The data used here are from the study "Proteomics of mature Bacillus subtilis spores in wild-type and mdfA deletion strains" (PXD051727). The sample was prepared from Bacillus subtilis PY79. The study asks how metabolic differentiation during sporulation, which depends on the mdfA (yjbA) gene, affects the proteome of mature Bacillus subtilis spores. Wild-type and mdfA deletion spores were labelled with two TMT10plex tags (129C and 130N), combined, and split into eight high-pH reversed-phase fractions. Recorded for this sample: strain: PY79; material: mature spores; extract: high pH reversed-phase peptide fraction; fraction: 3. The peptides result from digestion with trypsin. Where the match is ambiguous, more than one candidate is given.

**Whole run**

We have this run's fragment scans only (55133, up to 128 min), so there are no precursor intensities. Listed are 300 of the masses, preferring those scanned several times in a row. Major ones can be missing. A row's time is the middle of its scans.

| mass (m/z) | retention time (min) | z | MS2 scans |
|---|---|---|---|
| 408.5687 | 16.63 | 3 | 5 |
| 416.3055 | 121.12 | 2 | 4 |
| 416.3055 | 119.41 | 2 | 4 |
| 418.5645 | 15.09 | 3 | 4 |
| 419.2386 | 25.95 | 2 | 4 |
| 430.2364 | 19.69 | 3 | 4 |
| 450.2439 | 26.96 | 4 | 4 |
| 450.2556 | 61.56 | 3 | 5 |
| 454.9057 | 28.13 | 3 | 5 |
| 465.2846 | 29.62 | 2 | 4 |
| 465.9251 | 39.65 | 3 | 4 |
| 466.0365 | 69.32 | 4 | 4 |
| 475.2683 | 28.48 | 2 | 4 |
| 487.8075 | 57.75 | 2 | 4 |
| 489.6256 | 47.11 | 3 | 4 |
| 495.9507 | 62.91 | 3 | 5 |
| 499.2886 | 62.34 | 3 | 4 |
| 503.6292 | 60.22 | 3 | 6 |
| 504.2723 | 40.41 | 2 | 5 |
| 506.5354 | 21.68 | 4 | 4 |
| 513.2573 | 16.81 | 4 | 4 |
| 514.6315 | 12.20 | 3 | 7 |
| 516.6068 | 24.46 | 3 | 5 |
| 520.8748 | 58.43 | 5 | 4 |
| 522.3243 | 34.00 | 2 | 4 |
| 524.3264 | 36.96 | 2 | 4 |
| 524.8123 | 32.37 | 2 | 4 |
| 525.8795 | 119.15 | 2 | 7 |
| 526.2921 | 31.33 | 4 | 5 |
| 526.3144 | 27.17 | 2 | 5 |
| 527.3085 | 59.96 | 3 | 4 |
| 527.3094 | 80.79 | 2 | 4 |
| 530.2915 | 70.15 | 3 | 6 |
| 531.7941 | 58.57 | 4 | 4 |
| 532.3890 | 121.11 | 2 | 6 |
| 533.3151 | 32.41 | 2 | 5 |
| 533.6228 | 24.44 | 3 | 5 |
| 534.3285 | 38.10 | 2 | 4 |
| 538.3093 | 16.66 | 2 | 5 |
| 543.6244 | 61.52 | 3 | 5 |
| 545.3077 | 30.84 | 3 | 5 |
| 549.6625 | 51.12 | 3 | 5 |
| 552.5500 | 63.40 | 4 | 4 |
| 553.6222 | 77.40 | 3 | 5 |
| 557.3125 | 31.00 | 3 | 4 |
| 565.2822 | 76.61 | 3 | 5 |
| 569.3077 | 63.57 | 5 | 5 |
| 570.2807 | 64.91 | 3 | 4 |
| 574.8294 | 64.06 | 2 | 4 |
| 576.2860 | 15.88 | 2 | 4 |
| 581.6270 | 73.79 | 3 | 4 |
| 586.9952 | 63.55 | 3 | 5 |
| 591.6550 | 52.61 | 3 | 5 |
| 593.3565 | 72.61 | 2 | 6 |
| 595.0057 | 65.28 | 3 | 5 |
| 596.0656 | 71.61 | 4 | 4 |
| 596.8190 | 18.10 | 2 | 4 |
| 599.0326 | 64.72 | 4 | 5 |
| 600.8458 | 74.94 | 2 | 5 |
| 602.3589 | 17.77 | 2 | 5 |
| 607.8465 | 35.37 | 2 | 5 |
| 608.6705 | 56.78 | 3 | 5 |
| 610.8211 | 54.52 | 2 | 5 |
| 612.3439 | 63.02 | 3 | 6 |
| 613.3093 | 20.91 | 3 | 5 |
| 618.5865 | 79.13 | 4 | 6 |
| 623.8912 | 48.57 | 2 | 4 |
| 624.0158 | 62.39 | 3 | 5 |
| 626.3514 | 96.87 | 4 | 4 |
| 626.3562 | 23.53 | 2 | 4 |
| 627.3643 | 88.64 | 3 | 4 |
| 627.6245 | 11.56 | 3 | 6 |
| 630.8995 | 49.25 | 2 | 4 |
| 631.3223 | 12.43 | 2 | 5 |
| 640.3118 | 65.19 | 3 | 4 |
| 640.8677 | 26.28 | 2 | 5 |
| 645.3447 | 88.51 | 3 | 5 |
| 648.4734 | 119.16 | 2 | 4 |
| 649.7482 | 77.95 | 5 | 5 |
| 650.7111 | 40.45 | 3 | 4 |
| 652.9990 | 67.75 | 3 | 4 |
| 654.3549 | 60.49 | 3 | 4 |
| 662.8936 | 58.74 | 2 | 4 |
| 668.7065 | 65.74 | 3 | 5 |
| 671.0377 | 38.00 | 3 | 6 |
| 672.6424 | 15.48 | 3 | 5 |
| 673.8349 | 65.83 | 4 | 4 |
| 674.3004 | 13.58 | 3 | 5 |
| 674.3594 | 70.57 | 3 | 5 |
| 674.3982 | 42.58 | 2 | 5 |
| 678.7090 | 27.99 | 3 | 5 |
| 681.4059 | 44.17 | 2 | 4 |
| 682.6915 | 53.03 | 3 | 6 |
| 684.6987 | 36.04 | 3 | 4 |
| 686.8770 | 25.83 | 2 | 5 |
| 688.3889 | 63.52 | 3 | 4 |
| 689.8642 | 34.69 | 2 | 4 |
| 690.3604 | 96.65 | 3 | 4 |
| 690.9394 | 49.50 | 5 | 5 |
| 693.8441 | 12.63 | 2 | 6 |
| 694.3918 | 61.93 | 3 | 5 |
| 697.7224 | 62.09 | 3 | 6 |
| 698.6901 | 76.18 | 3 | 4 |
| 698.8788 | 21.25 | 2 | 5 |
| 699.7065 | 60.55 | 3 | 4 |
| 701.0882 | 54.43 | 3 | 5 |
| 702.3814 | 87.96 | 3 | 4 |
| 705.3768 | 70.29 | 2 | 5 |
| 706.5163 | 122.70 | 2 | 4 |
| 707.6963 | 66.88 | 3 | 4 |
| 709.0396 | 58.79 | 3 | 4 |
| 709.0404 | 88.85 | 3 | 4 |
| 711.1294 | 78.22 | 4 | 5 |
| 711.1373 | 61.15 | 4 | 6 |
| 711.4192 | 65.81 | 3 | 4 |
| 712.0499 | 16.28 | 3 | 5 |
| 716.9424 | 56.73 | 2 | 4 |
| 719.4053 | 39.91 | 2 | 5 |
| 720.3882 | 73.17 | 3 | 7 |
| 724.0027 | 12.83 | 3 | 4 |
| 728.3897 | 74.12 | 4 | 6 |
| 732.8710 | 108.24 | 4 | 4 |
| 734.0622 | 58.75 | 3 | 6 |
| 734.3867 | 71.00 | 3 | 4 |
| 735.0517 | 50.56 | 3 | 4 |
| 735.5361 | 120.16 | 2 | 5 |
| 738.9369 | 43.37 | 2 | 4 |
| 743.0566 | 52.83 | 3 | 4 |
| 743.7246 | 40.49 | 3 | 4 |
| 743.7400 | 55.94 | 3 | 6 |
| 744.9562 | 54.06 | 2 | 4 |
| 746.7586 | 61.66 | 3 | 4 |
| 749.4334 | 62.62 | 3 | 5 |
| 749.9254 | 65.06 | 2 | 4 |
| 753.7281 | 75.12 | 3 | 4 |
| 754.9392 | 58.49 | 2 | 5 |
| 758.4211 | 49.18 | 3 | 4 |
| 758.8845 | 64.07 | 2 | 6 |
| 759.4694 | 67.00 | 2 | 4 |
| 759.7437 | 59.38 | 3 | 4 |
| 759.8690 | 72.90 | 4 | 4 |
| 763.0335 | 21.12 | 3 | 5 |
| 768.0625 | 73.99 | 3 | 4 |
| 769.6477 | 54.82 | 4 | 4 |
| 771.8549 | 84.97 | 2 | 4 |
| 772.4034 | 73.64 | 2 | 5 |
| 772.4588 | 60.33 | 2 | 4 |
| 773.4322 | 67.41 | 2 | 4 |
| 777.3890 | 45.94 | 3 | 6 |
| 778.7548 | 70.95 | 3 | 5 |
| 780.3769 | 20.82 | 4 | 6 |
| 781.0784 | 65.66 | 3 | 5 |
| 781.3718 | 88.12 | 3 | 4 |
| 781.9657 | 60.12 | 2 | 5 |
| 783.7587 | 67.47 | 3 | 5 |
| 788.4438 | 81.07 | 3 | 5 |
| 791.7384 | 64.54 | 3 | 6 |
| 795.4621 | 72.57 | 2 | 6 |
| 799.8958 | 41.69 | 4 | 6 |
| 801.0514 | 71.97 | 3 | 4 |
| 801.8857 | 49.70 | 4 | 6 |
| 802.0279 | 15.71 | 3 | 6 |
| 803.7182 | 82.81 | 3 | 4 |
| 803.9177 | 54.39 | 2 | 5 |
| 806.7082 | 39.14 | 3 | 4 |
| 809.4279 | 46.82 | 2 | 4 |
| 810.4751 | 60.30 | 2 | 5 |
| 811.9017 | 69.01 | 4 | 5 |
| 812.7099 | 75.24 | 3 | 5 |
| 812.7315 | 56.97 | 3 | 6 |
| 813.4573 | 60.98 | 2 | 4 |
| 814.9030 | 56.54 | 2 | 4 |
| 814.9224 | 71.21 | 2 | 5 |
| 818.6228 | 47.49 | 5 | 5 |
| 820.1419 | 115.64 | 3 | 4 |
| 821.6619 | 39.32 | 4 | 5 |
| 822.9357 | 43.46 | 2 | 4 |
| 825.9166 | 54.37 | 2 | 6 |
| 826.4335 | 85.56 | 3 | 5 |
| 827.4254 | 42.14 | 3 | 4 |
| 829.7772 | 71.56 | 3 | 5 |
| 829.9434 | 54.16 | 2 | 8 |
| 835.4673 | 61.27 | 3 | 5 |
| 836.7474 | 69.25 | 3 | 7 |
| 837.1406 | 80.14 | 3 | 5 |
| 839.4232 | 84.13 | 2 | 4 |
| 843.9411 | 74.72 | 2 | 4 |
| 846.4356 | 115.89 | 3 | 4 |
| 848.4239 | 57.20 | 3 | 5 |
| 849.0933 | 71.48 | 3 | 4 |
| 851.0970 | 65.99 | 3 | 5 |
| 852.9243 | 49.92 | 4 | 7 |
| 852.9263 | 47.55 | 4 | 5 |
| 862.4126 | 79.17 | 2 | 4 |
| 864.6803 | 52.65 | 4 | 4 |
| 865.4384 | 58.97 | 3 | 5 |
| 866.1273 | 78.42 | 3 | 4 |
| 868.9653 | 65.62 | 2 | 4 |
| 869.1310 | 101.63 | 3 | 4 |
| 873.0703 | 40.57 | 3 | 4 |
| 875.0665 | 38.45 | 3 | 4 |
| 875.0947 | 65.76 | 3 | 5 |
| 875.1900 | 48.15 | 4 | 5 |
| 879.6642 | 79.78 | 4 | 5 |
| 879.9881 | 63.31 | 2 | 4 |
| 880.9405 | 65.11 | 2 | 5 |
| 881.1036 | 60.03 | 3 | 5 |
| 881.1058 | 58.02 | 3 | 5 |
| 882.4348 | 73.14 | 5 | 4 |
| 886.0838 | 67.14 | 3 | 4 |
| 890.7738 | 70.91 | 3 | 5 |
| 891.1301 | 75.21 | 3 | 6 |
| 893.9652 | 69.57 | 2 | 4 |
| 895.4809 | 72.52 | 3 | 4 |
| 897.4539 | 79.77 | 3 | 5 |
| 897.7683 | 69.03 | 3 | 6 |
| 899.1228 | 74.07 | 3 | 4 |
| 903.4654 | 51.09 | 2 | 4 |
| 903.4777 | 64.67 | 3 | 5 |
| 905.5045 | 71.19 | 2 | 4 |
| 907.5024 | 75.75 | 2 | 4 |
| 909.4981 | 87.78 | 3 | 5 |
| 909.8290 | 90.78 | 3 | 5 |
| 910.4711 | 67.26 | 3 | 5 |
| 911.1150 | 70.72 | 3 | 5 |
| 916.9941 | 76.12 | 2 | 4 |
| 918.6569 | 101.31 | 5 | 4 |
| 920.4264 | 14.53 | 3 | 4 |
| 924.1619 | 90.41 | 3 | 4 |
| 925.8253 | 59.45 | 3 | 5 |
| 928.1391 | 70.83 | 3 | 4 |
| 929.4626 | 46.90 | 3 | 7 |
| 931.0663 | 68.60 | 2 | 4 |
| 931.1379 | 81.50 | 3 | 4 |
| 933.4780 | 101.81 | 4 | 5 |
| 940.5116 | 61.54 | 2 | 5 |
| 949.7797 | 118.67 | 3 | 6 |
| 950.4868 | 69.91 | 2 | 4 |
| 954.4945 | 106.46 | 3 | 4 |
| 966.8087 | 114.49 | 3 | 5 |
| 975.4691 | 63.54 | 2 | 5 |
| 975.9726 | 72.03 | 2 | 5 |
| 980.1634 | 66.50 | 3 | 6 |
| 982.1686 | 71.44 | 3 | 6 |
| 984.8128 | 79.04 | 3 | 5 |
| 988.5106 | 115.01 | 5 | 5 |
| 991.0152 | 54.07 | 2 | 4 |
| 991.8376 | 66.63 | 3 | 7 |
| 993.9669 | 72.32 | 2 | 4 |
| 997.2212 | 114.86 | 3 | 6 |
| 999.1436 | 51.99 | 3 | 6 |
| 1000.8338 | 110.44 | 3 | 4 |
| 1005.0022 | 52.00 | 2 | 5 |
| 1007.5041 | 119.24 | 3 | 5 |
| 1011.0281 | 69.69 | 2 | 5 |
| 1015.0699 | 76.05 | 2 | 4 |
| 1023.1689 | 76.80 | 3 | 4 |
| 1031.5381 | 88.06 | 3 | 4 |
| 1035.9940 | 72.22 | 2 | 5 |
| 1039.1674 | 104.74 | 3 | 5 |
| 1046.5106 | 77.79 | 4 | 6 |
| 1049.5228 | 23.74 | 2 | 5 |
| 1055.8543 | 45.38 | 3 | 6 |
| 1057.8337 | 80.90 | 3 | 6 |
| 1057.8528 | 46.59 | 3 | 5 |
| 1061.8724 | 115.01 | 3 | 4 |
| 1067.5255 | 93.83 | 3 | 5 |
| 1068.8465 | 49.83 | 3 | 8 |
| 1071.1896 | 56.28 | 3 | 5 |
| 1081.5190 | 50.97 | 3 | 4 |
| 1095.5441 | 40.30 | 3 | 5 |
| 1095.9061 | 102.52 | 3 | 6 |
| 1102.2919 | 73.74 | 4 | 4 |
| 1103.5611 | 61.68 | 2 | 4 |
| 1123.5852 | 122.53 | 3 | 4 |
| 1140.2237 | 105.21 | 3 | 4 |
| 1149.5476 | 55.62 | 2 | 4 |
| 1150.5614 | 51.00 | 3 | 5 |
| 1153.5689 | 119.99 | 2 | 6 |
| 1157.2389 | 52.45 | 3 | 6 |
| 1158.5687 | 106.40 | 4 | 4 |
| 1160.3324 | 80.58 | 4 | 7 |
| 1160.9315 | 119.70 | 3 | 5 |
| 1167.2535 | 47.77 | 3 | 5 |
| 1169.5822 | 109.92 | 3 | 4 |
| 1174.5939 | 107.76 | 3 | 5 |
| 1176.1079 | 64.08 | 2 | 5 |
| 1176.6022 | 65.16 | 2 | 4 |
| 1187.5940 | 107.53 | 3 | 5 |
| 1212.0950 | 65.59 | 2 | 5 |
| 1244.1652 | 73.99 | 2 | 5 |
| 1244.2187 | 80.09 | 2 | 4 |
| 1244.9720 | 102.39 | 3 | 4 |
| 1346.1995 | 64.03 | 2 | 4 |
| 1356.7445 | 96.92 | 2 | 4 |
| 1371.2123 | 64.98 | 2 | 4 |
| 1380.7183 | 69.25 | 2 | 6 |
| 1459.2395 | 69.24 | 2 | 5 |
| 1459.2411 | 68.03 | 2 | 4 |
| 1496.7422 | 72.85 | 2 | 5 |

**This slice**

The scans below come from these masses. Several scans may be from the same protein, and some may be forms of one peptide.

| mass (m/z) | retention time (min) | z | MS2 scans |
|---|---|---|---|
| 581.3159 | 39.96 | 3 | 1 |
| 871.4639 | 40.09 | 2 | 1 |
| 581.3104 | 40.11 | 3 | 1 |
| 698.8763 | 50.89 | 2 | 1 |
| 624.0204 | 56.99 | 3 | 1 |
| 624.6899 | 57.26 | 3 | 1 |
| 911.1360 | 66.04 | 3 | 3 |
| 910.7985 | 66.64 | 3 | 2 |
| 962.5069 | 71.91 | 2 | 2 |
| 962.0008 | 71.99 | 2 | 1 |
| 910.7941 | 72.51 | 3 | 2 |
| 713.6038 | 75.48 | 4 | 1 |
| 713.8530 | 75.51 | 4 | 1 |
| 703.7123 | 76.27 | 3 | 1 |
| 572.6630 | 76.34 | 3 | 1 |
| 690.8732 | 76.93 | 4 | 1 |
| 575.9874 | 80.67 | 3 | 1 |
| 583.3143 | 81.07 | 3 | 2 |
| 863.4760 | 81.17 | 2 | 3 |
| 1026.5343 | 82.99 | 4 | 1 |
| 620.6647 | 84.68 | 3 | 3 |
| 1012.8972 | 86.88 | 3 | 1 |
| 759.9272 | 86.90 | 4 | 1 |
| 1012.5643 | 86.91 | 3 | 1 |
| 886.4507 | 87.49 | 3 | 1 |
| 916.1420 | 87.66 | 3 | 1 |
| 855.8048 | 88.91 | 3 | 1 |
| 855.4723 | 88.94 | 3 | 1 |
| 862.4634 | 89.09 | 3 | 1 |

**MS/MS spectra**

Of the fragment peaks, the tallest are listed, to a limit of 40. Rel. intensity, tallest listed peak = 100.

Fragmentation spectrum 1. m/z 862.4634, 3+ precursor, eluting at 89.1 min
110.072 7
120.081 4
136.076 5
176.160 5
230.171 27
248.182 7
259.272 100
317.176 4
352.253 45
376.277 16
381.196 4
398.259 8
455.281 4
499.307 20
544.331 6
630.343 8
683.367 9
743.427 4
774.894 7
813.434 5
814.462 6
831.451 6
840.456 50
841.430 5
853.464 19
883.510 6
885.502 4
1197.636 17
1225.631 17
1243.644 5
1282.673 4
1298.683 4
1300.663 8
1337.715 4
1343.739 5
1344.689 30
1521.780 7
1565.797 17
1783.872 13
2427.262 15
Marked peaks:
mz,ion
376.28,y1 +K[TMT6plex]
1337.72,y10
630.34,b5
743.43,b6 +I
814.46,b7 +A
885.50,b8 +A
1783.87,b16
136.08,Y immonium
230.17,tag ion
Candidates, best first:
1. [TMT6plex]-GGNTAIAAYVTPETADIEALK[TMT6plex] with a sodium ion in place of a proton (+21.982 Da) (unlocalised) - 0.40

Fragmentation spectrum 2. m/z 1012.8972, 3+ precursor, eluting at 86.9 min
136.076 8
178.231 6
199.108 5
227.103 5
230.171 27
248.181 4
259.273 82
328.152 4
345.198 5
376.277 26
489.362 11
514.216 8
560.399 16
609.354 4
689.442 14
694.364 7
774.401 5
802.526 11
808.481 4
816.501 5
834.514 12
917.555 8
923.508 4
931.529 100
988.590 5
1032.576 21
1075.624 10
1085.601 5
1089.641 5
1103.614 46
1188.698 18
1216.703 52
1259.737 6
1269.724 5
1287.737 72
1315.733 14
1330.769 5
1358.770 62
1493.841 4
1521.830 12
Marked peaks:
mz,ion
376.28,y1 +K[TMT6plex]
489.36,y2 +L
560.40,y3 +A
689.44,y4 +E
802.53,y5 +I
917.56,y6 +D
988.59,y7 +A
1089.64,y8 +T
1315.73,y10 +PE
345.20,b1 +[TMT6plex]-D
816.50,b4 +K[TMT6plex]GG
931.53,b5 +N[Deamidated]
1032.58,b6 +T
1103.61,b7 +A
1216.70,b8 +I
1287.74,b9 +A
1358.77,b10 +A
1521.83,b11 +Y
1085.60,b7-H2O
1269.72,b9-H2O
1075.62,a7
1188.70,a8
1259.74,a9
1330.77,a10
1493.84,a11
199.11,int(TP)
227.10,int(PE)
328.15,int(TPE)
514.22,int(PETAD)
136.08,Y immonium
230.17,tag ion
Candidates, best first:
1. [TMT6plex]-DK[TMT6plex]GGN[Deamidated]TAIAAYVTPETADIEALK[TMT6plex] - 0.99

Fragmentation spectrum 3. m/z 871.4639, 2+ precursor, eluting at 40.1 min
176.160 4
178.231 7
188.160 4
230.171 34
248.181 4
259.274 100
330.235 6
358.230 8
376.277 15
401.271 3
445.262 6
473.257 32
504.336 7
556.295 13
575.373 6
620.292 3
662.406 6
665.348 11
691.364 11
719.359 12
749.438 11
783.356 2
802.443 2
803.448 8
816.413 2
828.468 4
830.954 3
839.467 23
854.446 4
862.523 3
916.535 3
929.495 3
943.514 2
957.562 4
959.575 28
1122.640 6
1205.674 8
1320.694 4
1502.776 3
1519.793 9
Marked peaks:
mz,ion
376.28,y1 +K[TMT6plex]
504.34,y2 +Q
575.37,y3 +A
662.41,y4 +S
749.44,y5 +S
862.52,y6 +L
959.58,y7 +P
1122.64,y8 +Y
358.23,b1 +[TMT6plex]-Q
473.26,b2 +D
620.29,b3 +M[Oxidation]
783.36,b4 +Y
1205.67,y9-CH4SO
556.30,b3-CH4SO
719.36,b4-CH4SO
816.41,b5-CH4SO
929.50,b6-CH4SO
330.24,a1
445.26,a2
839.47,precursor-CH4SO++
230.17,tag ion
Candidates, best first:
1. [TMT6plex]-QDM[Oxidation]YPLSSAQK[TMT6plex] - 0.99

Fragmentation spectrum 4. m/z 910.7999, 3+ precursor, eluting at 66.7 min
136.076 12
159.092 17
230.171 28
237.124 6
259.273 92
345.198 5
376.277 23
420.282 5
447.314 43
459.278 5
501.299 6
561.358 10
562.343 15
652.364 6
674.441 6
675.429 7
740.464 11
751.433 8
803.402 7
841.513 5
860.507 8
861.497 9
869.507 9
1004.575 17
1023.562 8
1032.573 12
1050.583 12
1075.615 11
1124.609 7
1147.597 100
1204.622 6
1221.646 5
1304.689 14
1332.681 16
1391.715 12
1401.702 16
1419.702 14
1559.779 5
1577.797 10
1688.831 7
Marked peaks:
mz,ion
376.28,y1 +K[TMT6plex]
447.31,y2 +A
561.36,y3 +N
674.44,y4 +L
860.51,y6 +GE
1023.56,y7 +Y
1124.61,y8 +T
345.20,b1 +[TMT6plex]-D
501.30,b2 +R
869.51,b6
1032.57,b7 +Y
1147.60,b8 +N[Deamidated]
1204.62,b9 +G
1332.68,b10 +Q
1419.70,b11 +S
803.40,b12++ +W
652.36,b4-NH3
751.43,b5-NH3
1401.70,b11-H2O
1688.83,b13-H2O
841.51,a6
1004.58,a7
1304.69,a10
1391.72,a11
136.08,Y immonium
159.09,W immonium
230.17,tag ion
Candidates, best first:
1. [TMT6plex]-DRPAVTYN[Deamidated]GQSWTYGELNAK[TMT6plex] isolated at M+1 - 0.85

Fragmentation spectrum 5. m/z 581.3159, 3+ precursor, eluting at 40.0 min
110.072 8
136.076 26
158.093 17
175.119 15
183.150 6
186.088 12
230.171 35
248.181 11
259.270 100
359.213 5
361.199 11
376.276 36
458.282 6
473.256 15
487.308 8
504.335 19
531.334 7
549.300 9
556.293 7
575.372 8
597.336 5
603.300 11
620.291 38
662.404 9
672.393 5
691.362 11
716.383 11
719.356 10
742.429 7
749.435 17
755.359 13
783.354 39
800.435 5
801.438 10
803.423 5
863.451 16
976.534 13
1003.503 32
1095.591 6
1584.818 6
Same neutral mass as scan 3, at another charge and at about the same time. Recurring here: that scan's b2, b3, b4, y1, y2, y3, y4 and y5.
Marked peaks:
mz,ion
376.28,y1 +K[TMT6plex]
504.34,y2 +Q
575.37,y3 +A
662.40,y4 +S
749.44,y5 +S
473.26,b2 +[TMT6plex]-QD
620.29,b3 +M[Oxidation]
783.35,b4 +Y
487.31,y2-NH3
556.29,b3-CH4SO
719.36,b4-CH4SO
755.36,a4
136.08,Y immonium
230.17,tag ion
Candidates, best first:
1. [TMT6plex]-QDM[Oxidation]YPLSSAQK[TMT6plex] - 0.90

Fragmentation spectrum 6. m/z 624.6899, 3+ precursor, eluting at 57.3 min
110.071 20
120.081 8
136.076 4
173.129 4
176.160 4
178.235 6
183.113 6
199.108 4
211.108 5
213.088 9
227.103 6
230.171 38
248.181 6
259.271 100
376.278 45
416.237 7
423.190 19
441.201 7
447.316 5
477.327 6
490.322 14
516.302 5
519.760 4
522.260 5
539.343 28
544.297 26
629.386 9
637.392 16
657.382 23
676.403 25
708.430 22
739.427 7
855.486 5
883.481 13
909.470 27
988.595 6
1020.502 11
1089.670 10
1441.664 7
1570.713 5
Marked peaks:
mz,ion
376.28,y1 +K[TMT6plex]
539.34,y2 +Y
676.40,y3 +H
416.24,b2 +[TMT6plex]-GE
544.30,b3 +Q
657.38,b4 +L
883.48,b6 +PE
516.30,a3
629.39,a4
855.49,a6
110.07,H immonium
136.08,Y immonium
230.17,tag ion
Candidates, best first:
1. [TMT6plex]-GEQLPEPTLHYK[TMT6plex] isolated at M+2 - 0.99

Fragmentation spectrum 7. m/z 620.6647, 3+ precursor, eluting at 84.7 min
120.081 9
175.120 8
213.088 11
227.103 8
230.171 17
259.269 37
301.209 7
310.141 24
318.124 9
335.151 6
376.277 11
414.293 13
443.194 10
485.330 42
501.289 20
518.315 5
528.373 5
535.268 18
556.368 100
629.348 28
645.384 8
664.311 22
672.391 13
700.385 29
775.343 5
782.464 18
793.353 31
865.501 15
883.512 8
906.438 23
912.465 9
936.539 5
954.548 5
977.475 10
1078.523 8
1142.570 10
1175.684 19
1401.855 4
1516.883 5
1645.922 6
Marked peaks:
mz,ion
175.12,y1 +R
335.15,y2 +C[Carbamidomethyl]
535.27,y4 +SL
664.31,y5 +E
793.35,y6 +E
906.44,y7 +L
977.48,y8 +A
1078.52,y9 +T
301.21,b1 +[TMT6plex]-A
414.29,b2 +L
485.33,b3 +A
556.37,b4 +A
782.46,b6 +PE
883.51,b7 +T
954.55,b8 +A
318.12,y2-NH3
775.34,y6-H2O
865.50,b7-H2O
936.54,b8-H2O
528.37,a4
227.10,int(PE)
230.17,tag ion
Candidates, best first:
1. [TMT6plex]-ALAAPETALEESLC[Carbamidomethyl]R - 0.99

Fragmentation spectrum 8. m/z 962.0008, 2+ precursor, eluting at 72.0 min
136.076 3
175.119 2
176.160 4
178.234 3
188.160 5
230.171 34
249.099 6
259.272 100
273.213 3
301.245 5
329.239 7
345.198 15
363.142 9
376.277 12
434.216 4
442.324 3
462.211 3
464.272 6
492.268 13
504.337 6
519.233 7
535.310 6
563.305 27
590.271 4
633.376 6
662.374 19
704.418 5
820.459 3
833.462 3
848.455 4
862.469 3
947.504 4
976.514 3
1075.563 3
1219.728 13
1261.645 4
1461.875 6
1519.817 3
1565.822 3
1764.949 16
Marked peaks:
mz,ion
376.28,y1 +K[TMT6plex]
504.34,y2 +Q
633.38,y3 +E
704.42,y4 +A
833.46,y5 +E
947.50,y6 +N
1075.56,y7 +Q
1261.65,y8 +W
345.20,b1 +[TMT6plex]-D
492.27,b2 +F
563.31,b3 +A
662.37,b4 +V
848.46,b5 +W
976.51,b6 +Q
464.27,a2
535.31,a3
820.46,a5
230.17,tag ion
Candidates, best first:
1. [TMT6plex]-DFAVWQNEAEQK[TMT6plex] - 0.99

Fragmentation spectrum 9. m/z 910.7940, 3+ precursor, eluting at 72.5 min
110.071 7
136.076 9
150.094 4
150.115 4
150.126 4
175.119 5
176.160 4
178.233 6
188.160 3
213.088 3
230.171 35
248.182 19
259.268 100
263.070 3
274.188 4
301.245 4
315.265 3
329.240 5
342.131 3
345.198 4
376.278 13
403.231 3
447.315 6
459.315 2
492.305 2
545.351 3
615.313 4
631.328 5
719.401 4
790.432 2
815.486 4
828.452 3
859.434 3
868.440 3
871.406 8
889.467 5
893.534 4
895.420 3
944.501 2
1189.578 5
Marked peaks:
mz,ion
376.28,y1 +K[TMT6plex]
447.32,y2 +A
345.20,b1 +[TMT6plex]-D
136.08,Y immonium
230.17,tag ion
Candidates, best first:
1. [TMT6plex]-DRPAVTYN[Deamidated]GQSWTYGELN[Deamidated]AK[TMT6plex] - 0.20
2. [TMT6plex]-DRPAVTYN[Deamidated]GQ[Deamidated]SWTYGELNAK[TMT6plex] - 0.05
3. [TMT6plex]-VSHINYAFADIC[Carbamidomethyl]WEGRHGNVR - 0.05

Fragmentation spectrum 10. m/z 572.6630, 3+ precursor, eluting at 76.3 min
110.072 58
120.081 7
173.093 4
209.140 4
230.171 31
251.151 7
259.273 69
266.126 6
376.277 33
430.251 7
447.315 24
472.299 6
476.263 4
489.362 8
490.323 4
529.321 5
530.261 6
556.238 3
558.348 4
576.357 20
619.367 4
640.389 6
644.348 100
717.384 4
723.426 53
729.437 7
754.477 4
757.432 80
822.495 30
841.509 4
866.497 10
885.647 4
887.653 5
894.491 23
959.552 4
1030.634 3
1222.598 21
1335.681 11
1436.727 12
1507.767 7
Marked peaks:
mz,ion
376.28,y1 +K[TMT6plex]
447.32,y2 +A
576.36,y3 +E
723.43,y4 +F
822.50,y5 +V
959.55,y6 +H
430.25,b2 +[TMT6plex]-AE
529.32,b3 +V
644.35,b4 +D
757.43,b5 +L
894.49,b6 +H
558.35,y3-H2O
729.44,a5
866.50,a6
251.15,int(LH)
110.07,H immonium
120.08,F immonium
230.17,tag ion
Candidates, best first:
1. [TMT6plex]-AEVDLHVFEAK[TMT6plex] - 0.99

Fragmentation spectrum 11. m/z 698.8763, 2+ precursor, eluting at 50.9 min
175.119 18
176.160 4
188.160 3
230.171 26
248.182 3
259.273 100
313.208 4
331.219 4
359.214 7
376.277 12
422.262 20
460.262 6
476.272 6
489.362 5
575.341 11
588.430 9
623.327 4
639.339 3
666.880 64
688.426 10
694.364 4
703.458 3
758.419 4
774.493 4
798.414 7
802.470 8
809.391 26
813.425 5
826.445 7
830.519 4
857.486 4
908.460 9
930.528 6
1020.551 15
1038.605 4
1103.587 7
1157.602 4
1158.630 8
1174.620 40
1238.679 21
Marked peaks:
mz,ion
175.12,y1 +R
758.42,y6
857.49,y7 +V
1020.55,y8 +Y
639.34,b3 +[TMT6plex]-M[Oxidation]YV
476.27,b2-CH4SO
575.34,b3-CH4SO
688.43,b4-CH4SO
802.47,b5-CH4SO
930.53,b6-CH4SO
666.88,precursor-CH4SO++
230.17,tag ion
Candidates, best first:
1. [TMT6plex]-M[Oxidation]YVLNQLDR - 0.90

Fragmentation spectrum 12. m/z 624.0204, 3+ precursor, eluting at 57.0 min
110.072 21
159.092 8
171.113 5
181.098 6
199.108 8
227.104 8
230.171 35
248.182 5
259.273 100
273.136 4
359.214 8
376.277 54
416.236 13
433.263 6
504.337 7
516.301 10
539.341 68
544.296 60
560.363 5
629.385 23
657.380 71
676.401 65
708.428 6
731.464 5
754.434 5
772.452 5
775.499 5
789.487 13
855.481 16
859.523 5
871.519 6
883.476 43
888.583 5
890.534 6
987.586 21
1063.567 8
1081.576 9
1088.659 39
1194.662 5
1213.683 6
Marked peaks:
mz,ion
376.28,y1 +K[TMT6plex]
539.34,y2 +Y
676.40,y3 +H
789.49,y4 +L
890.53,y5 +T
987.59,y6 +P
1213.68,y8 +PE
416.24,b2 +[TMT6plex]-GE
544.30,b3 +Q
657.38,b4 +L
754.43,b5 +P
883.48,b6 +E
1081.58,b8 +PT
1194.66,b9 +L
772.45,y4-NH3
1063.57,b8-H2O
516.30,a3
629.39,a4
855.48,a6
171.11,int(PT-CO)
181.10,int(PT-H2O)
199.11,int(PT)
227.10,int(PE)
110.07,H immonium
230.17,tag ion
Candidates, best first:
1. [TMT6plex]-GEQLPEPTLHYK[TMT6plex] - 0.99

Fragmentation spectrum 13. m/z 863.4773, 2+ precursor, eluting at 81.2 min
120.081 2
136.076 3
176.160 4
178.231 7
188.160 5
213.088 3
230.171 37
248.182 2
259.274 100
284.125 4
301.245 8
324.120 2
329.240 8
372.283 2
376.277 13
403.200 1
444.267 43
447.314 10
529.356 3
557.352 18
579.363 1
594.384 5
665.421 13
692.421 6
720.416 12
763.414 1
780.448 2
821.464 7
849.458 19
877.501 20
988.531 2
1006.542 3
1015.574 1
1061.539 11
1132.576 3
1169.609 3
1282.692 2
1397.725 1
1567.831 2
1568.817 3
Marked peaks:
mz,ion
376.28,y1 +K[TMT6plex]
447.31,y2 +A
594.38,y3 +F
665.42,y4 +A
780.45,y5 +D
877.50,y6 +P
1006.54,y7 +E
1169.61,y8 +Y
1282.69,y9 +L
1397.73,y10 +D
329.24,b1 +[TMT6plex]-V
444.27,b2 +D
557.35,b3 +L
720.42,b4 +Y
849.46,b5 +E
1061.54,b7 +PD
1132.58,b8 +A
988.53,y7-H2O
301.25,a1
529.36,a3
692.42,a4
821.46,a5
213.09,int(PD)
284.13,int(PDA)
120.08,F immonium
136.08,Y immonium
230.17,tag ion
Candidates, best first:
1. [TMT6plex]-VDLYEPDAFAK[TMT6plex] - 0.99

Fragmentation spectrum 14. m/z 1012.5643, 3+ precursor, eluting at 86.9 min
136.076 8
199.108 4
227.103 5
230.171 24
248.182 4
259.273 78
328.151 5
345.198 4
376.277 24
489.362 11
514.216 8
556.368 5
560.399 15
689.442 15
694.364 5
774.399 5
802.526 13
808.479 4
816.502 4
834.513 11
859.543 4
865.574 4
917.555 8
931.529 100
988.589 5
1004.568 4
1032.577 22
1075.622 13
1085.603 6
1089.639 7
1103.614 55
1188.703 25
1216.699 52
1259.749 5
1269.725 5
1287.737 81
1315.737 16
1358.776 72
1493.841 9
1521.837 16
Compared with scan 2, the neutral mass is about 1.00 Da lighter. The peaks in common include scan 2's y2, y3, y4, y5, y6, y7, y8 and y10.
Marked peaks:
mz,ion
376.28,y1 +K[TMT6plex]
489.36,y2 +L
560.40,y3 +A
689.44,y4 +E
802.53,y5 +I
917.56,y6 +D
988.59,y7 +A
1089.64,y8 +T
1315.74,y10 +PE
345.20,b1 +[TMT6plex]-D
816.50,b4 +K[TMT6plex]GG
1085.60,b7-NH3
1269.73,b9-NH3
136.08,Y immonium
230.17,tag ion
Candidates, best first:
1. [TMT6plex]-DK[TMT6plex]GGNTAIAAYVTPETADIEALK[TMT6plex] - 0.99

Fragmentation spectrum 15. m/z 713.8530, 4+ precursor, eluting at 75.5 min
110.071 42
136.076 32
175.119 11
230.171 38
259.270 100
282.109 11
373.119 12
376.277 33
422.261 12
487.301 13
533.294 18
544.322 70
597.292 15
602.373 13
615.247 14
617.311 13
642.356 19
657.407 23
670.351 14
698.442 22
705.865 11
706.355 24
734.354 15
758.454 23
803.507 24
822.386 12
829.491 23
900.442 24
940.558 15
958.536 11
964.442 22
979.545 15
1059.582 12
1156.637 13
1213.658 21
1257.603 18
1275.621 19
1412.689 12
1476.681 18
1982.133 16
Marked peaks:
mz,ion
175.12,y1 +R
487.30,y5
544.32,y6 +G
657.41,y7 +I
758.45,y8 +T
829.49,y9 +A
958.54,y10 +E
1059.58,y11 +T
1156.64,y12 +P
1213.66,y13 +G
597.29,b3 +[TMT6plex]-M[Oxidation]YG
734.35,b4 +H
964.44,b6 +TE
1476.68,b10
1275.62,b21++
533.29,b3-CH4SO
670.35,b4-CH4SO
900.44,b6-CH4SO
1412.69,b10-CH4SO
706.36,a4
110.07,H immonium
136.08,Y immonium
230.17,tag ion
Candidates, best first:
1. [TMT6plex]-M[Oxidation]YGHTEFIN[Deamidated]HYGPTEATIGAIAGR - 0.85

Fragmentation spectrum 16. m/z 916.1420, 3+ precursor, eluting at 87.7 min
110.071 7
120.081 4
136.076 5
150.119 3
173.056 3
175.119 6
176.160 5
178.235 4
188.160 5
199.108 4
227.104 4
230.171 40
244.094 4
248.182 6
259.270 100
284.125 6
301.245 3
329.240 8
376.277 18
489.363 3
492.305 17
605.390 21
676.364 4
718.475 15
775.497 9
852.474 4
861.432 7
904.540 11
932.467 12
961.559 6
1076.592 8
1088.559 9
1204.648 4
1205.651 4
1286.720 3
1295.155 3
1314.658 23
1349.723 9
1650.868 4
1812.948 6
Marked peaks:
mz,ion
175.12,y1 +R
861.43,y8
932.47,y9 +A
1088.56,y11 +GV
1314.66,y13 +PE
329.24,b1 +[TMT6plex]-V
492.31,b2 +Y
605.39,b3 +I
718.48,b4 +L
775.50,b5 +G
904.54,b6 +E
961.56,b7 +G
1076.59,b8 +N[Deamidated]
1204.65,b9 +Q
301.25,a1
244.09,int(GEG)
284.13,int(PEG)
136.08,Y immonium
230.17,tag ion
1205.65,b9 M+1
Candidates, best first:
1. [TMT6plex]-VYILGEGN[Deamidated]QVQPEGVAGELC[Carbamidomethyl]VAGR isolated at M+1 - 0.90

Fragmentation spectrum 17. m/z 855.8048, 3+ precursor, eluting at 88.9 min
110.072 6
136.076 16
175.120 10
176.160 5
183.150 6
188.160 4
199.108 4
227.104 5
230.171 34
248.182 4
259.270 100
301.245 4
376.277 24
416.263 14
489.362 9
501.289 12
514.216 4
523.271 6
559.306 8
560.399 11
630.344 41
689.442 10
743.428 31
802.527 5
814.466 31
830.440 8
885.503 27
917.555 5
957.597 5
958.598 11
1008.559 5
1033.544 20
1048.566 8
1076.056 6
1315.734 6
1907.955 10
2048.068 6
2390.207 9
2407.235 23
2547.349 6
Marked peaks:
mz,ion
376.28,y1 +K[TMT6plex]
489.36,y2 +L
560.40,y3 +A
689.44,y4 +E
802.53,y5 +I
917.56,y6 +D
1315.73,y10
559.31,b4
630.34,b5 +A
743.43,b6 +I
814.47,b7 +A
885.50,b8 +A
1048.57,b9 +Y
199.11,int(TP)
227.10,int(PE)
514.22,int(PETAD)
136.08,Y immonium
230.17,tag ion
Candidates, best first:
1. [TMT6plex]-GGNTAIAAYVTPETADIEALK[TMT6plex] isolated at M+2 - 0.99

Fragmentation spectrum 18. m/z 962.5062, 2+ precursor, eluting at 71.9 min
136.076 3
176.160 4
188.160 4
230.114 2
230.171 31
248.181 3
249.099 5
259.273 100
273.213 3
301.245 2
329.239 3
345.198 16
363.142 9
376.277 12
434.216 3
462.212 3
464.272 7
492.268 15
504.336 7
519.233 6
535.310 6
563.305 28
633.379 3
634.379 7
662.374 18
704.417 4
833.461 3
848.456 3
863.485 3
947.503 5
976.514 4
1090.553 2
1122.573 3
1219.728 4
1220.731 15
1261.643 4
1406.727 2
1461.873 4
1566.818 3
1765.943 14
Marked peaks:
mz,ion
376.28,y1 +K[TMT6plex]
504.34,y2 +Q
633.38,y3 +E
704.42,y4 +A
833.46,y5 +E
947.50,y6 +N
1261.64,y8 +WQ
345.20,b1 +[TMT6plex]-D
492.27,b2 +F
563.31,b3 +A
662.37,b4 +V
848.46,b5 +W
976.51,b6 +Q
1090.55,b7 +N
464.27,a2
535.31,a3
634.38,a4
230.17,tag ion
Candidates, best first:
1. [TMT6plex]-DFAVWQNEAEQK[TMT6plex] isolated at M+1 - 0.99

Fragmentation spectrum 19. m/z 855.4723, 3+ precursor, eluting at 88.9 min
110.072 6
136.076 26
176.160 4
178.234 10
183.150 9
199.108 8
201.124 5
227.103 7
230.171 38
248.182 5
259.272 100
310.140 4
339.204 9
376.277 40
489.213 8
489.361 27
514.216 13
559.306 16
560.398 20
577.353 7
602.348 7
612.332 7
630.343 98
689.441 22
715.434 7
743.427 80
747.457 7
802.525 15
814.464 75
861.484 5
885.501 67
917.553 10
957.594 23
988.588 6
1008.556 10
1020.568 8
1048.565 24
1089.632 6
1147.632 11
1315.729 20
Marked peaks:
mz,ion
376.28,y1 +K[TMT6plex]
489.36,y2 +L
560.40,y3 +A
689.44,y4 +E
802.53,y5 +I
917.55,y6 +D
988.59,y7 +A
1089.63,y8 +T
1315.73,y10 +PE
559.31,b4
630.34,b5 +A
743.43,b6 +I
814.46,b7 +A
885.50,b8 +A
1048.57,b9 +Y
1147.63,b10 +V
612.33,b5-H2O
602.35,a5
715.43,a6
1020.57,a9
199.11,int(TP)
201.12,int(VT)
227.10,int(PE)
514.22,int(PETAD)
136.08,Y immonium
230.17,tag ion
Candidates, best first:
1. [TMT6plex]-GGNTAIAAYVTPETADIEALK[TMT6plex] isolated at M+1 - 0.99

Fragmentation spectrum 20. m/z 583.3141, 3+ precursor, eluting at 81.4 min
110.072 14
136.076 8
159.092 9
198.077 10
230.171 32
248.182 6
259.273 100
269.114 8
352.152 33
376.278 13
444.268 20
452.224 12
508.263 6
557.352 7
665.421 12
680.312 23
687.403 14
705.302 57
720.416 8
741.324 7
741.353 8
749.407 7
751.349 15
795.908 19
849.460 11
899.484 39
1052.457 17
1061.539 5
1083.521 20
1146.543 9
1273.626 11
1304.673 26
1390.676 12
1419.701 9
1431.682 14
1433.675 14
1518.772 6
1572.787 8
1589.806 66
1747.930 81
Compared with scan 13, the neutral mass is about 21.98 Da heavier. The peaks in common include that scan's b2, b3, b4, b5, y1 and y4. Shifted by that mass: scan 13's b7 to 1083.52, y6 to 899.48, y9 to 1304.67, y10 to 1419.70.
Marked peaks:
mz,ion
376.28,y1 +K[TMT6plex]
665.42,y4 +AFA
899.48,y6 +PD[Cation:Na]
1304.67,y9 +LYE
1419.70,y10 +D
444.27,b2 +[TMT6plex]-VD
557.35,b3 +L
720.42,b4 +Y
849.46,b5 +E
1083.52,b7 +PD[Cation:Na]
1747.93,precursor
136.08,Y immonium
230.17,tag ion
Candidates, best first:
1. [TMT6plex]-VDLYEPDAFAK[TMT6plex] and a sodium ion in place of a proton (+21.982 Da), position not fixed by the fragments - 0.90

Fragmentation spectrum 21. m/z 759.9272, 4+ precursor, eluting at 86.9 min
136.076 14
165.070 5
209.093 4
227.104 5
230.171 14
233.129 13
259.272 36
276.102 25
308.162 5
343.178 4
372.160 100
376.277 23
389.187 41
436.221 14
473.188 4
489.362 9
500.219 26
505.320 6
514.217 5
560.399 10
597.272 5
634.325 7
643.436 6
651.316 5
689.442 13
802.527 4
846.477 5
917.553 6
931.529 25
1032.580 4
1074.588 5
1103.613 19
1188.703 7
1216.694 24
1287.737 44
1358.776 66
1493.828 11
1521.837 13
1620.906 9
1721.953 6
The same neutral mass as scan 2, in a different charge state and at about the same time. Recurring here: that scan's b10, b11, y1, y2, y3, y4, y5 and y6.
Marked peaks:
mz,ion
376.28,y1 +K[TMT6plex]
489.36,y2 +L
560.40,y3 +A
689.44,y4 +E
802.53,y5 +I
917.55,y6 +D
931.53,b5
1032.58,b6 +T
1103.61,b7 +A
1216.69,b8 +I
1287.74,b9 +A
1358.78,b10 +A
1521.84,b11 +Y
1620.91,b12 +V
1721.95,b13 +T
1188.70,a8
209.09,int(PE-H2O)
227.10,int(PE)
514.22,int(PETAD)
136.08,Y immonium
230.17,tag ion
Candidates, best first:
1. [TMT6plex]-DK[TMT6plex]GGN[Deamidated]TAIAAYVTPETADIEALK[TMT6plex] - 0.95

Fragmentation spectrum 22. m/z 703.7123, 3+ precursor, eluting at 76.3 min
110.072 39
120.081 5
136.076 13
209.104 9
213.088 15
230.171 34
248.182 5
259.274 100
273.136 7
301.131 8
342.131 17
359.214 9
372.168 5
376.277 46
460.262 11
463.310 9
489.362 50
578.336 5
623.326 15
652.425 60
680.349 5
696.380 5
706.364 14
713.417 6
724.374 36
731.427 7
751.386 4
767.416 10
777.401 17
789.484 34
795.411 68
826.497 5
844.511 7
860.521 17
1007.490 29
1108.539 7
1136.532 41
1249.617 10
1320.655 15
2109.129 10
Marked peaks:
mz,ion
376.28,y1 +K[TMT6plex]
489.36,y2 +I
652.43,y3 +Y
789.48,y4 +H
860.52,y5 +A
359.21,b1 +[TMT6plex]-E
460.26,b2 +T
623.33,b3 +Y
724.37,b4 +T
795.41,b5 +A
1007.49,b7 +PD
1136.53,b8 +E
1249.62,b9 +I
1320.66,b10 +A
706.36,b4-H2O
777.40,b5-H2O
696.38,a4
767.42,a5
1108.54,a8
2109.13,precursor
209.10,int(AH)
213.09,int(PD)
273.14,int(HY-CO)
301.13,int(HY)
342.13,int(PDE)
372.17,int(AHY)
110.07,H immonium
136.08,Y immonium
230.17,tag ion
Candidates, best first:
1. [TMT6plex]-ETYTAPDEIAHYIK[TMT6plex] - 0.99

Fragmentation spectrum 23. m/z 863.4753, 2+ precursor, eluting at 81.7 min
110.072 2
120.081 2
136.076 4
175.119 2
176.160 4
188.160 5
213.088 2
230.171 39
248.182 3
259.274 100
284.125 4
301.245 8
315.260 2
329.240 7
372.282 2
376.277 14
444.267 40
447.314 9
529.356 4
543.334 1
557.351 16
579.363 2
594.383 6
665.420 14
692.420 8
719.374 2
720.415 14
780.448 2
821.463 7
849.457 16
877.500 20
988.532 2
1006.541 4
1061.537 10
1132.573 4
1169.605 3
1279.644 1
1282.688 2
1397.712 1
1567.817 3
Same precursor as scan 13. Shared peaks include that scan's y3, y4, y5, y6, y7, y8, y9 and y10.
Marked peaks:
mz,ion
376.28,y1 +K[TMT6plex]
447.31,y2 +A
594.38,y3 +F
665.42,y4 +A
780.45,y5 +D
877.50,y6 +P
1006.54,y7 +E
1169.61,y8 +Y
1282.69,y9 +L
1397.71,y10 +D
329.24,b1 +[TMT6plex]-V
444.27,b2 +D
557.35,b3 +L
720.42,b4 +Y
849.46,b5 +E
1061.54,b7 +PD
1132.57,b8 +A
1279.64,b9 +F
988.53,y7-H2O
301.25,a1
529.36,a3
692.42,a4
821.46,a5
213.09,int(PD)
284.13,int(PDA)
120.08,F immonium
136.08,Y immonium
230.17,tag ion
Candidates, best first:
1. [TMT6plex]-VDLYEPDAFAK[TMT6plex] - 0.99

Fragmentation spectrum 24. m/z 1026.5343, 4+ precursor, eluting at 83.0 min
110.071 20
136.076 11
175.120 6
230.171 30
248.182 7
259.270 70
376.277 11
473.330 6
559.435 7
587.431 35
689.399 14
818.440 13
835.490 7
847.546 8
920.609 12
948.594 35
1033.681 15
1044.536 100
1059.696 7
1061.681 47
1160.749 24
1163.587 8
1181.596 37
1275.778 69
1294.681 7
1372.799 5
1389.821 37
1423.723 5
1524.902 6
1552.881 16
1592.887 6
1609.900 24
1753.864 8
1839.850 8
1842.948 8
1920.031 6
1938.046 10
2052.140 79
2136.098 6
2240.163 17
Marked peaks:
mz,ion
175.12,y1 +R
689.40,y7
818.44,y8 +E
1044.54,y10 +PE
1181.60,y11 +H
1294.68,y12 +I
1423.72,y13 +E
1753.86,y17
587.43,b1 +[TMT6plex]-K[TMT6plex]
847.55,b3 +PY
948.59,b4 +T
1061.68,b5 +L
1160.75,b6 +V
1275.78,b7 +N[Deamidated]
1389.82,b8 +N
1552.88,b9 +Y
1609.90,b10 +G
1163.59,y11-H2O
1372.80,b8-NH3
1592.89,b10-NH3
1920.03,b13-NH3
559.44,a1
1033.68,a5
110.07,H immonium
136.08,Y immonium
230.17,tag ion
Candidates, best first:
1. [TMT6plex]-K[TMT6plex]PYTLVN[Deamidated]NYGPTENTVVATSAEIHPEEGSLSIGR - 0.90
2. [TMT6plex]-K[TMT6plex]PYTLVNN[Deamidated]YGPTENTVVATSAEIHPEEGSLSIGR - 0.10

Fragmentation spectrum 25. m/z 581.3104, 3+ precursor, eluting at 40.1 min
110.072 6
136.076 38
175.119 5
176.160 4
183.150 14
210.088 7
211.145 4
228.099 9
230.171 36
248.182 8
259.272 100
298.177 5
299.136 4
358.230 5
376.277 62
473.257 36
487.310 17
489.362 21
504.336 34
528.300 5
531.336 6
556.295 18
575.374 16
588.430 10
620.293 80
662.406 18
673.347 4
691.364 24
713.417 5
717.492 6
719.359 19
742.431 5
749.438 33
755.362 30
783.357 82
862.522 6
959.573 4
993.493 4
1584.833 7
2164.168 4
The same neutral mass as scan 3, at another charge and at about the same time. Shared peaks include that scan's b4, y1, y2, y3, y4, y5, y6 and y7.
Marked peaks:
mz,ion
376.28,y1 +K[TMT6plex]
504.34,y2 +Q
575.37,y3 +A
662.41,y4 +S
749.44,y5 +S
862.52,y6 +L
959.57,y7 +P
358.23,b1 +[TMT6plex]-Q
473.26,b2 +D
620.29,b3 +M[Oxidation]
783.36,b4 +Y
993.49,b6 +PL
487.31,y2-NH3
556.30,b3-CH4SO
719.36,b4-CH4SO
755.36,a4
183.15,int(PL-CO)
211.15,int(PL)
298.18,int(PLS)
136.08,Y immonium
230.17,tag ion
Candidates, best first:
1. [TMT6plex]-QDM[Oxidation]YPLSSAQK[TMT6plex] - 0.99

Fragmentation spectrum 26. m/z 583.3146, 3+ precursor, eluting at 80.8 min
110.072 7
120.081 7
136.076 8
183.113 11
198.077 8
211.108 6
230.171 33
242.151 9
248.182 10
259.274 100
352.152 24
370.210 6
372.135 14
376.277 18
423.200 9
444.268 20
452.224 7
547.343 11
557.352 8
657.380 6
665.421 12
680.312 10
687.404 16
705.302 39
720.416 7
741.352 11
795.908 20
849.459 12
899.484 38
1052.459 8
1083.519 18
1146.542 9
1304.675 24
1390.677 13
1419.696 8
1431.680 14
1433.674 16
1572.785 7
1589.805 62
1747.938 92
The same precursor as scan 20. Shared peaks include that scan's b4, b5, b7, y1, y4, y6, y9 and y10.
Marked peaks:
mz,ion
376.28,y1 +K[TMT6plex]
665.42,y4 +AFA
899.48,y6 +PD[Cation:Na]
1304.68,y9 +LYE
1419.70,y10 +D
444.27,b2 +[TMT6plex]-VD
557.35,b3 +L
720.42,b4 +Y
849.46,b5 +E
1083.52,b7 +PD[Cation:Na]
1747.94,precursor
120.08,F immonium
136.08,Y immonium
230.17,tag ion
Candidates, best first:
1. [TMT6plex]-VDLYEPDAFAK[TMT6plex] with a sodium ion in place of a proton (+21.982 Da); the site is not settled - 0.90

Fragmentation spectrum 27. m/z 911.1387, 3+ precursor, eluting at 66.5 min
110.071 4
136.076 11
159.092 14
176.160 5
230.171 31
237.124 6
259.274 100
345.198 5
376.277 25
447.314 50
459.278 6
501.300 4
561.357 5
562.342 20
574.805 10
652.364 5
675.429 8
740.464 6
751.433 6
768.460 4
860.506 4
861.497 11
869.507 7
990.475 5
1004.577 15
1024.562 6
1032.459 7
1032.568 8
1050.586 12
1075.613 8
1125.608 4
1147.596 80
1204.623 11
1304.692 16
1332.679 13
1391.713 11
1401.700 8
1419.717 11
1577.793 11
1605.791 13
Marked peaks:
mz,ion
376.28,y1 +K[TMT6plex]
447.31,y2 +A
561.36,y3 +N
860.51,y6 +GEL
345.20,b1 +[TMT6plex]-D
501.30,b2 +R
768.46,b5 +PAV
869.51,b6 +T
1032.57,b7 +Y
1147.60,b8 +N[Deamidated]
1204.62,b9 +G
1332.68,b10 +Q
1419.72,b11 +S
1605.79,b12 +W
652.36,b4-NH3
751.43,b5-NH3
1401.70,b11-H2O
740.46,a5
1004.58,a7
1304.69,a10
1391.71,a11
1577.79,a12
136.08,Y immonium
159.09,W immonium
230.17,tag ion
Candidates, best first:
1. [TMT6plex]-DRPAVTYN[Deamidated]GQSWTYGELNAK[TMT6plex] isolated at M+2 - 0.85

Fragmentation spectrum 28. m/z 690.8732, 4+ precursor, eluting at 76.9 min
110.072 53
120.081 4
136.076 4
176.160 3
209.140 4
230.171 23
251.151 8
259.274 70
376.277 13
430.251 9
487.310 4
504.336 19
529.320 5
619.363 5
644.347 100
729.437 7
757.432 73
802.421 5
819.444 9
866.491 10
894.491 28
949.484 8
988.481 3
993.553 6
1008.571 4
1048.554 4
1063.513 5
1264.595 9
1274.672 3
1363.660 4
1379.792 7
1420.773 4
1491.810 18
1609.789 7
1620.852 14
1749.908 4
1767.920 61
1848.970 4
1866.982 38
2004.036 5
Compared with scan 10, this peptide measures about 1044.50 Da heavier. The peaks in common include that scan's b2, b3, b4, b5, b6 and y1. Shifted by that mass: scan 10's y2 to 1491.81 (y9 here), y3 to 1620.85 (y10 here), y4 to 1767.92 (y11 here), y5 to 1866.98 (y12 here), y6 to 2004.04 (y13 here).
Marked peaks:
mz,ion
376.28,y1 +K[TMT6plex]
504.34,y2 +Q
619.36,y3 +D
819.44,y5 +EA
1063.51,y7 +ED
1420.77,y8 +K[TMT6plex]
1491.81,y9 +A
1620.85,y10 +E
1767.92,y11 +F
1866.98,y12 +V
2004.04,y13 +H
430.25,b2 +[TMT6plex]-AE
529.32,b3 +V
644.35,b4 +D
757.43,b5 +L
894.49,b6 +H
993.55,b7 +V
487.31,y2-NH3
802.42,y5-NH3
1749.91,y11-H2O
1848.97,y12-H2O
729.44,a5
866.49,a6
251.15,int(LH)
110.07,H immonium
120.08,F immonium
230.17,tag ion
Candidates, best first:
1. [TMT6plex]-AEVDLHVFEAK[TMT6plex]EDEADQK[TMT6plex] - 0.99

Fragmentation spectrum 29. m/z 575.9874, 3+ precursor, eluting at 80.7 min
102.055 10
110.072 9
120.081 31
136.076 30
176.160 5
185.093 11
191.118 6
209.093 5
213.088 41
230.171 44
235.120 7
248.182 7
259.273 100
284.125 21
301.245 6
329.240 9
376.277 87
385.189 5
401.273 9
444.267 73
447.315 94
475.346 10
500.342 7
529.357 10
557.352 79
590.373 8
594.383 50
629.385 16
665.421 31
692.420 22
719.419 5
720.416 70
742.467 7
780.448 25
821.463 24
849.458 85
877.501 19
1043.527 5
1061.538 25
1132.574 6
The same neutral mass as scan 13, in a different charge state. The peaks in common include scan 13's b7, b8, y1, y2, y3, y4, y5 and y6.
Marked peaks:
mz,ion
376.28,y1 +K[TMT6plex]
447.32,y2 +A
594.38,y3 +F
665.42,y4 +A
780.45,y5 +D
877.50,y6 +P
329.24,b1 +[TMT6plex]-V
444.27,b2 +D
557.35,b3 +L
720.42,b4 +Y
849.46,b5 +E
1061.54,b7 +PD
1132.57,b8 +A
1043.53,b7-H2O
301.25,a1
529.36,a3
692.42,a4
821.46,a5
185.09,int(PD-CO)
213.09,int(PD)
284.13,int(PDA)
102.06,E immonium
120.08,F immonium
136.08,Y immonium
230.17,tag ion
Candidates, best first:
1. [TMT6plex]-VDLYEPDAFAK[TMT6plex] - 0.99

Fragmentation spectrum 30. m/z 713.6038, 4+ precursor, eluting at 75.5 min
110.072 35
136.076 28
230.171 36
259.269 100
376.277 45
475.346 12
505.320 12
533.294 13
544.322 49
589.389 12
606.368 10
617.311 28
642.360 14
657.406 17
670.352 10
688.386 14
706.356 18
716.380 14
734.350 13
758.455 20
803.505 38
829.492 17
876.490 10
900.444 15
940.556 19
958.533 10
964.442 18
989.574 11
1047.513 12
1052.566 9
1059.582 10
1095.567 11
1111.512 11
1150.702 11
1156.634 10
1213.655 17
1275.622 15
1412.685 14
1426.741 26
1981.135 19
Relative to scan 15, this peptide measures about 1.00 Da lighter. Recurring here: scan 15's y6, y7, y8, y9, y10, y11, y12 and y13.
Marked peaks:
mz,ion
544.32,y6
657.41,y7 +I
758.46,y8 +T
829.49,y9 +A
958.53,y10 +E
1059.58,y11 +T
1156.63,y12 +P
1213.66,y13 +G
734.35,b4
964.44,b6 +TE
1111.51,b7 +F
533.29,b3-CH4SO
670.35,b4-CH4SO
900.44,b6-CH4SO
1047.51,b7-CH4SO
706.36,a4
110.07,H immonium
136.08,Y immonium
230.17,tag ion
Candidates, best first:
1. [TMT6plex]-M[Oxidation]YGHTEFINHYGPTEATIGAIAGR - 0.90

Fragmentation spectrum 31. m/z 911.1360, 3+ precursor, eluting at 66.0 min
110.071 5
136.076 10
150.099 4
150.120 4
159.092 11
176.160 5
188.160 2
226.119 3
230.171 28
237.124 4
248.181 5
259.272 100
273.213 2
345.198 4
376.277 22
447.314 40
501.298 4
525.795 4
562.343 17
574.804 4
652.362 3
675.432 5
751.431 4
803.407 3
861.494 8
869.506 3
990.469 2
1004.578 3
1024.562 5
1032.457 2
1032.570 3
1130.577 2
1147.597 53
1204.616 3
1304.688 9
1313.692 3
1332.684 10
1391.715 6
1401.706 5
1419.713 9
Marked peaks:
mz,ion
376.28,y1 +K[TMT6plex]
447.31,y2 +A
562.34,y3 +N[Deamidated]
675.43,y4 +L
861.49,y6 +GE
1024.56,y7 +Y
345.20,b1 +[TMT6plex]-D
501.30,b2 +R
869.51,b6
1032.57,b7 +Y
652.36,b4-NH3
751.43,b5-NH3
1313.69,b10-H2O
1401.71,b11-NH3
1004.58,a7
136.08,Y immonium
159.09,W immonium
230.17,tag ion
Candidates, best first:
1. [TMT6plex]-DRPAVTYNGQSWTYGELN[Deamidated]AK[TMT6plex] isolated at M+2 - 0.70
2. [TMT6plex]-DRPAVTYN[Deamidated]GQSWTYGELNAK[TMT6plex] isolated at M+2 - 0.10

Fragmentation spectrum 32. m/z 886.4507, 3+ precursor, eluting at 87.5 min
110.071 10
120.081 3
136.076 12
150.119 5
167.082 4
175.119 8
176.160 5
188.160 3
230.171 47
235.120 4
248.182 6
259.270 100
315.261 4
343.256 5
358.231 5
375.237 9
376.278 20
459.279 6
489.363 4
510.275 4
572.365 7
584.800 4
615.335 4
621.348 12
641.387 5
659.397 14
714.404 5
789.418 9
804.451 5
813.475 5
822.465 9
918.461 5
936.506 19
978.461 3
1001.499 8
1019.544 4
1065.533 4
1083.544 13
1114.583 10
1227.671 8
Marked peaks:
mz,ion
175.12,y1 +R
375.24,y3 +IS
789.42,y7
918.46,y8 +E
358.23,b1 +[TMT6plex]-Q
459.28,b2 +T
572.37,b3 +I
659.40,b4 +S
822.47,b5 +Y
936.51,b6 +N
1083.54,b7 +M[Oxidation]
1001.50,y9-CH4SO
1114.58,y10-CH4SO
1227.67,y11-CH4SO
641.39,b4-H2O
804.45,b5-H2O
1019.54,b7-CH4SO
1065.53,b7-H2O
136.08,Y immonium
230.17,tag ion
Candidates, best first:
1. [TMT6plex]-QTISYNM[Oxidation]PSVLLM[Oxidation]EGELDISR - 0.99

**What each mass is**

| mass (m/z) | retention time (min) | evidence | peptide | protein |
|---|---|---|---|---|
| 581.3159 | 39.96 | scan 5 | [TMT6plex]-QDM[Oxidation]YPLSSAQK[TMT6plex] | srfAB |
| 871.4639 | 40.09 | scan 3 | [TMT6plex]-QDM[Oxidation]YPLSSAQK[TMT6plex] | srfAB |
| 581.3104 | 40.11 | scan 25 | [TMT6plex]-QDM[Oxidation]YPLSSAQK[TMT6plex] | srfAB |
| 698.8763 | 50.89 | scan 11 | [TMT6plex]-M[Oxidation]YVLNQLDR | srfAB |
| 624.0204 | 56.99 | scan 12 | [TMT6plex]-GEQLPEPTLHYK[TMT6plex] | srfAB |
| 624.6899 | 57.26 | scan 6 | [TMT6plex]-GEQLPEPTLHYK[TMT6plex] isolated at M+2 | srfAB |
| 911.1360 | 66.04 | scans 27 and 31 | [TMT6plex]-DRPAVTYN[Deamidated]GQSWTYGELNAK[TMT6plex] isolated at M+2 | srfAB (or a close relative) |
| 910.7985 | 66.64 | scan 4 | [TMT6plex]-DRPAVTYN[Deamidated]GQSWTYGELNAK[TMT6plex] isolated at M+1 | srfAB (or a close relative) |
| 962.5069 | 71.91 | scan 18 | [TMT6plex]-DFAVWQNEAEQK[TMT6plex] isolated at M+1 | srfAB |
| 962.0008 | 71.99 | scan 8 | [TMT6plex]-DFAVWQNEAEQK[TMT6plex] | srfAB |
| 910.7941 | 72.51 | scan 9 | [TMT6plex]-DRPAVTYN[Deamidated]GQSWTYGELN[Deamidated]AK[TMT6plex] (only a guess) | srfAB (or a close relative), if the peptide is right |
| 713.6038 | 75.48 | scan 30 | [TMT6plex]-M[Oxidation]YGHTEFINHYGPTEATIGAIAGR | srfAB |
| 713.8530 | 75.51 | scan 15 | [TMT6plex]-M[Oxidation]YGHTEFIN[Deamidated]HYGPTEATIGAIAGR | srfAB |
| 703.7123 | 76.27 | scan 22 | [TMT6plex]-ETYTAPDEIAHYIK[TMT6plex] | srfAB |
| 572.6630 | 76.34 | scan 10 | [TMT6plex]-AEVDLHVFEAK[TMT6plex] | srfAB |
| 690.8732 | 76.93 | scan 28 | [TMT6plex]-AEVDLHVFEAK[TMT6plex]EDEADQK[TMT6plex] | srfAB |
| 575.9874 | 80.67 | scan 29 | [TMT6plex]-VDLYEPDAFAK[TMT6plex] | srfAB |
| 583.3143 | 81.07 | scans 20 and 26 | [TMT6plex]-VDLYEPDAFAK[TMT6plex] with a sodium ion in place of a proton (+21.982 Da) (unlocalised) | srfAB |
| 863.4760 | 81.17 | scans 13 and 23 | [TMT6plex]-VDLYEPDAFAK[TMT6plex] | srfAB |
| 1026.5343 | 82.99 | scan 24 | [TMT6plex]-K[TMT6plex]PYTLVN[Deamidated]NYGPTENTVVATSAEIHPEEGSLSIGR (site uncertain) | srfAB (or a close relative) |
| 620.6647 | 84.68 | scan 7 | [TMT6plex]-ALAAPETALEESLC[Carbamidomethyl]R | srfAB |
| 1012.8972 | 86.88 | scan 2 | [TMT6plex]-DK[TMT6plex]GGN[Deamidated]TAIAAYVTPETADIEALK[TMT6plex] | srfAB |
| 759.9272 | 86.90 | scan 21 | [TMT6plex]-DK[TMT6plex]GGN[Deamidated]TAIAAYVTPETADIEALK[TMT6plex] | srfAB |
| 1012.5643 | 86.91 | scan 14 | [TMT6plex]-DK[TMT6plex]GGNTAIAAYVTPETADIEALK[TMT6plex] | srfAB |
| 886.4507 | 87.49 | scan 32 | [TMT6plex]-QTISYNM[Oxidation]PSVLLM[Oxidation]EGELDISR | srfAB |
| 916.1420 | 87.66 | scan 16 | [TMT6plex]-VYILGEGN[Deamidated]QVQPEGVAGELC[Carbamidomethyl]VAGR isolated at M+1 | srfAB (or a close relative) |
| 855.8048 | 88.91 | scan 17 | [TMT6plex]-GGNTAIAAYVTPETADIEALK[TMT6plex] isolated at M+2 | srfAB |
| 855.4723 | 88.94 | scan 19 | [TMT6plex]-GGNTAIAAYVTPETADIEALK[TMT6plex] isolated at M+1 | srfAB |
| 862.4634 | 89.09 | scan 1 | [TMT6plex]-GGNTAIAAYVTPETADIEALK[TMT6plex] with a sodium ion in place of a proton (+21.982 Da) (unlocalised) (only a guess) | srfAB, if the peptide is right |

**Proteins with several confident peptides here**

- Scans 2, 3, 4, 5, 6, 7, 8, 10, 11, 12, 13, 14, 15, 16, 17, 18, 19, 20, 21, 22, 23, 24, 25, 26, 27, 28, 29, 30 and 32: 16 peptides of Surfactin synthase subunit 2 (srfAB, Q04747). These scans cover residues 1712-1725, 1778-1812, 2002-2016, 2094-2104, 2106-2135, 2169-2186, 2243-2266, 2556-2575, 2816-2849, 2856-2879 and 2963-2985 of its 3583 residues. 3 of the peptides could also come from a close relative. Scans 1, 9 and 31 may belong here too.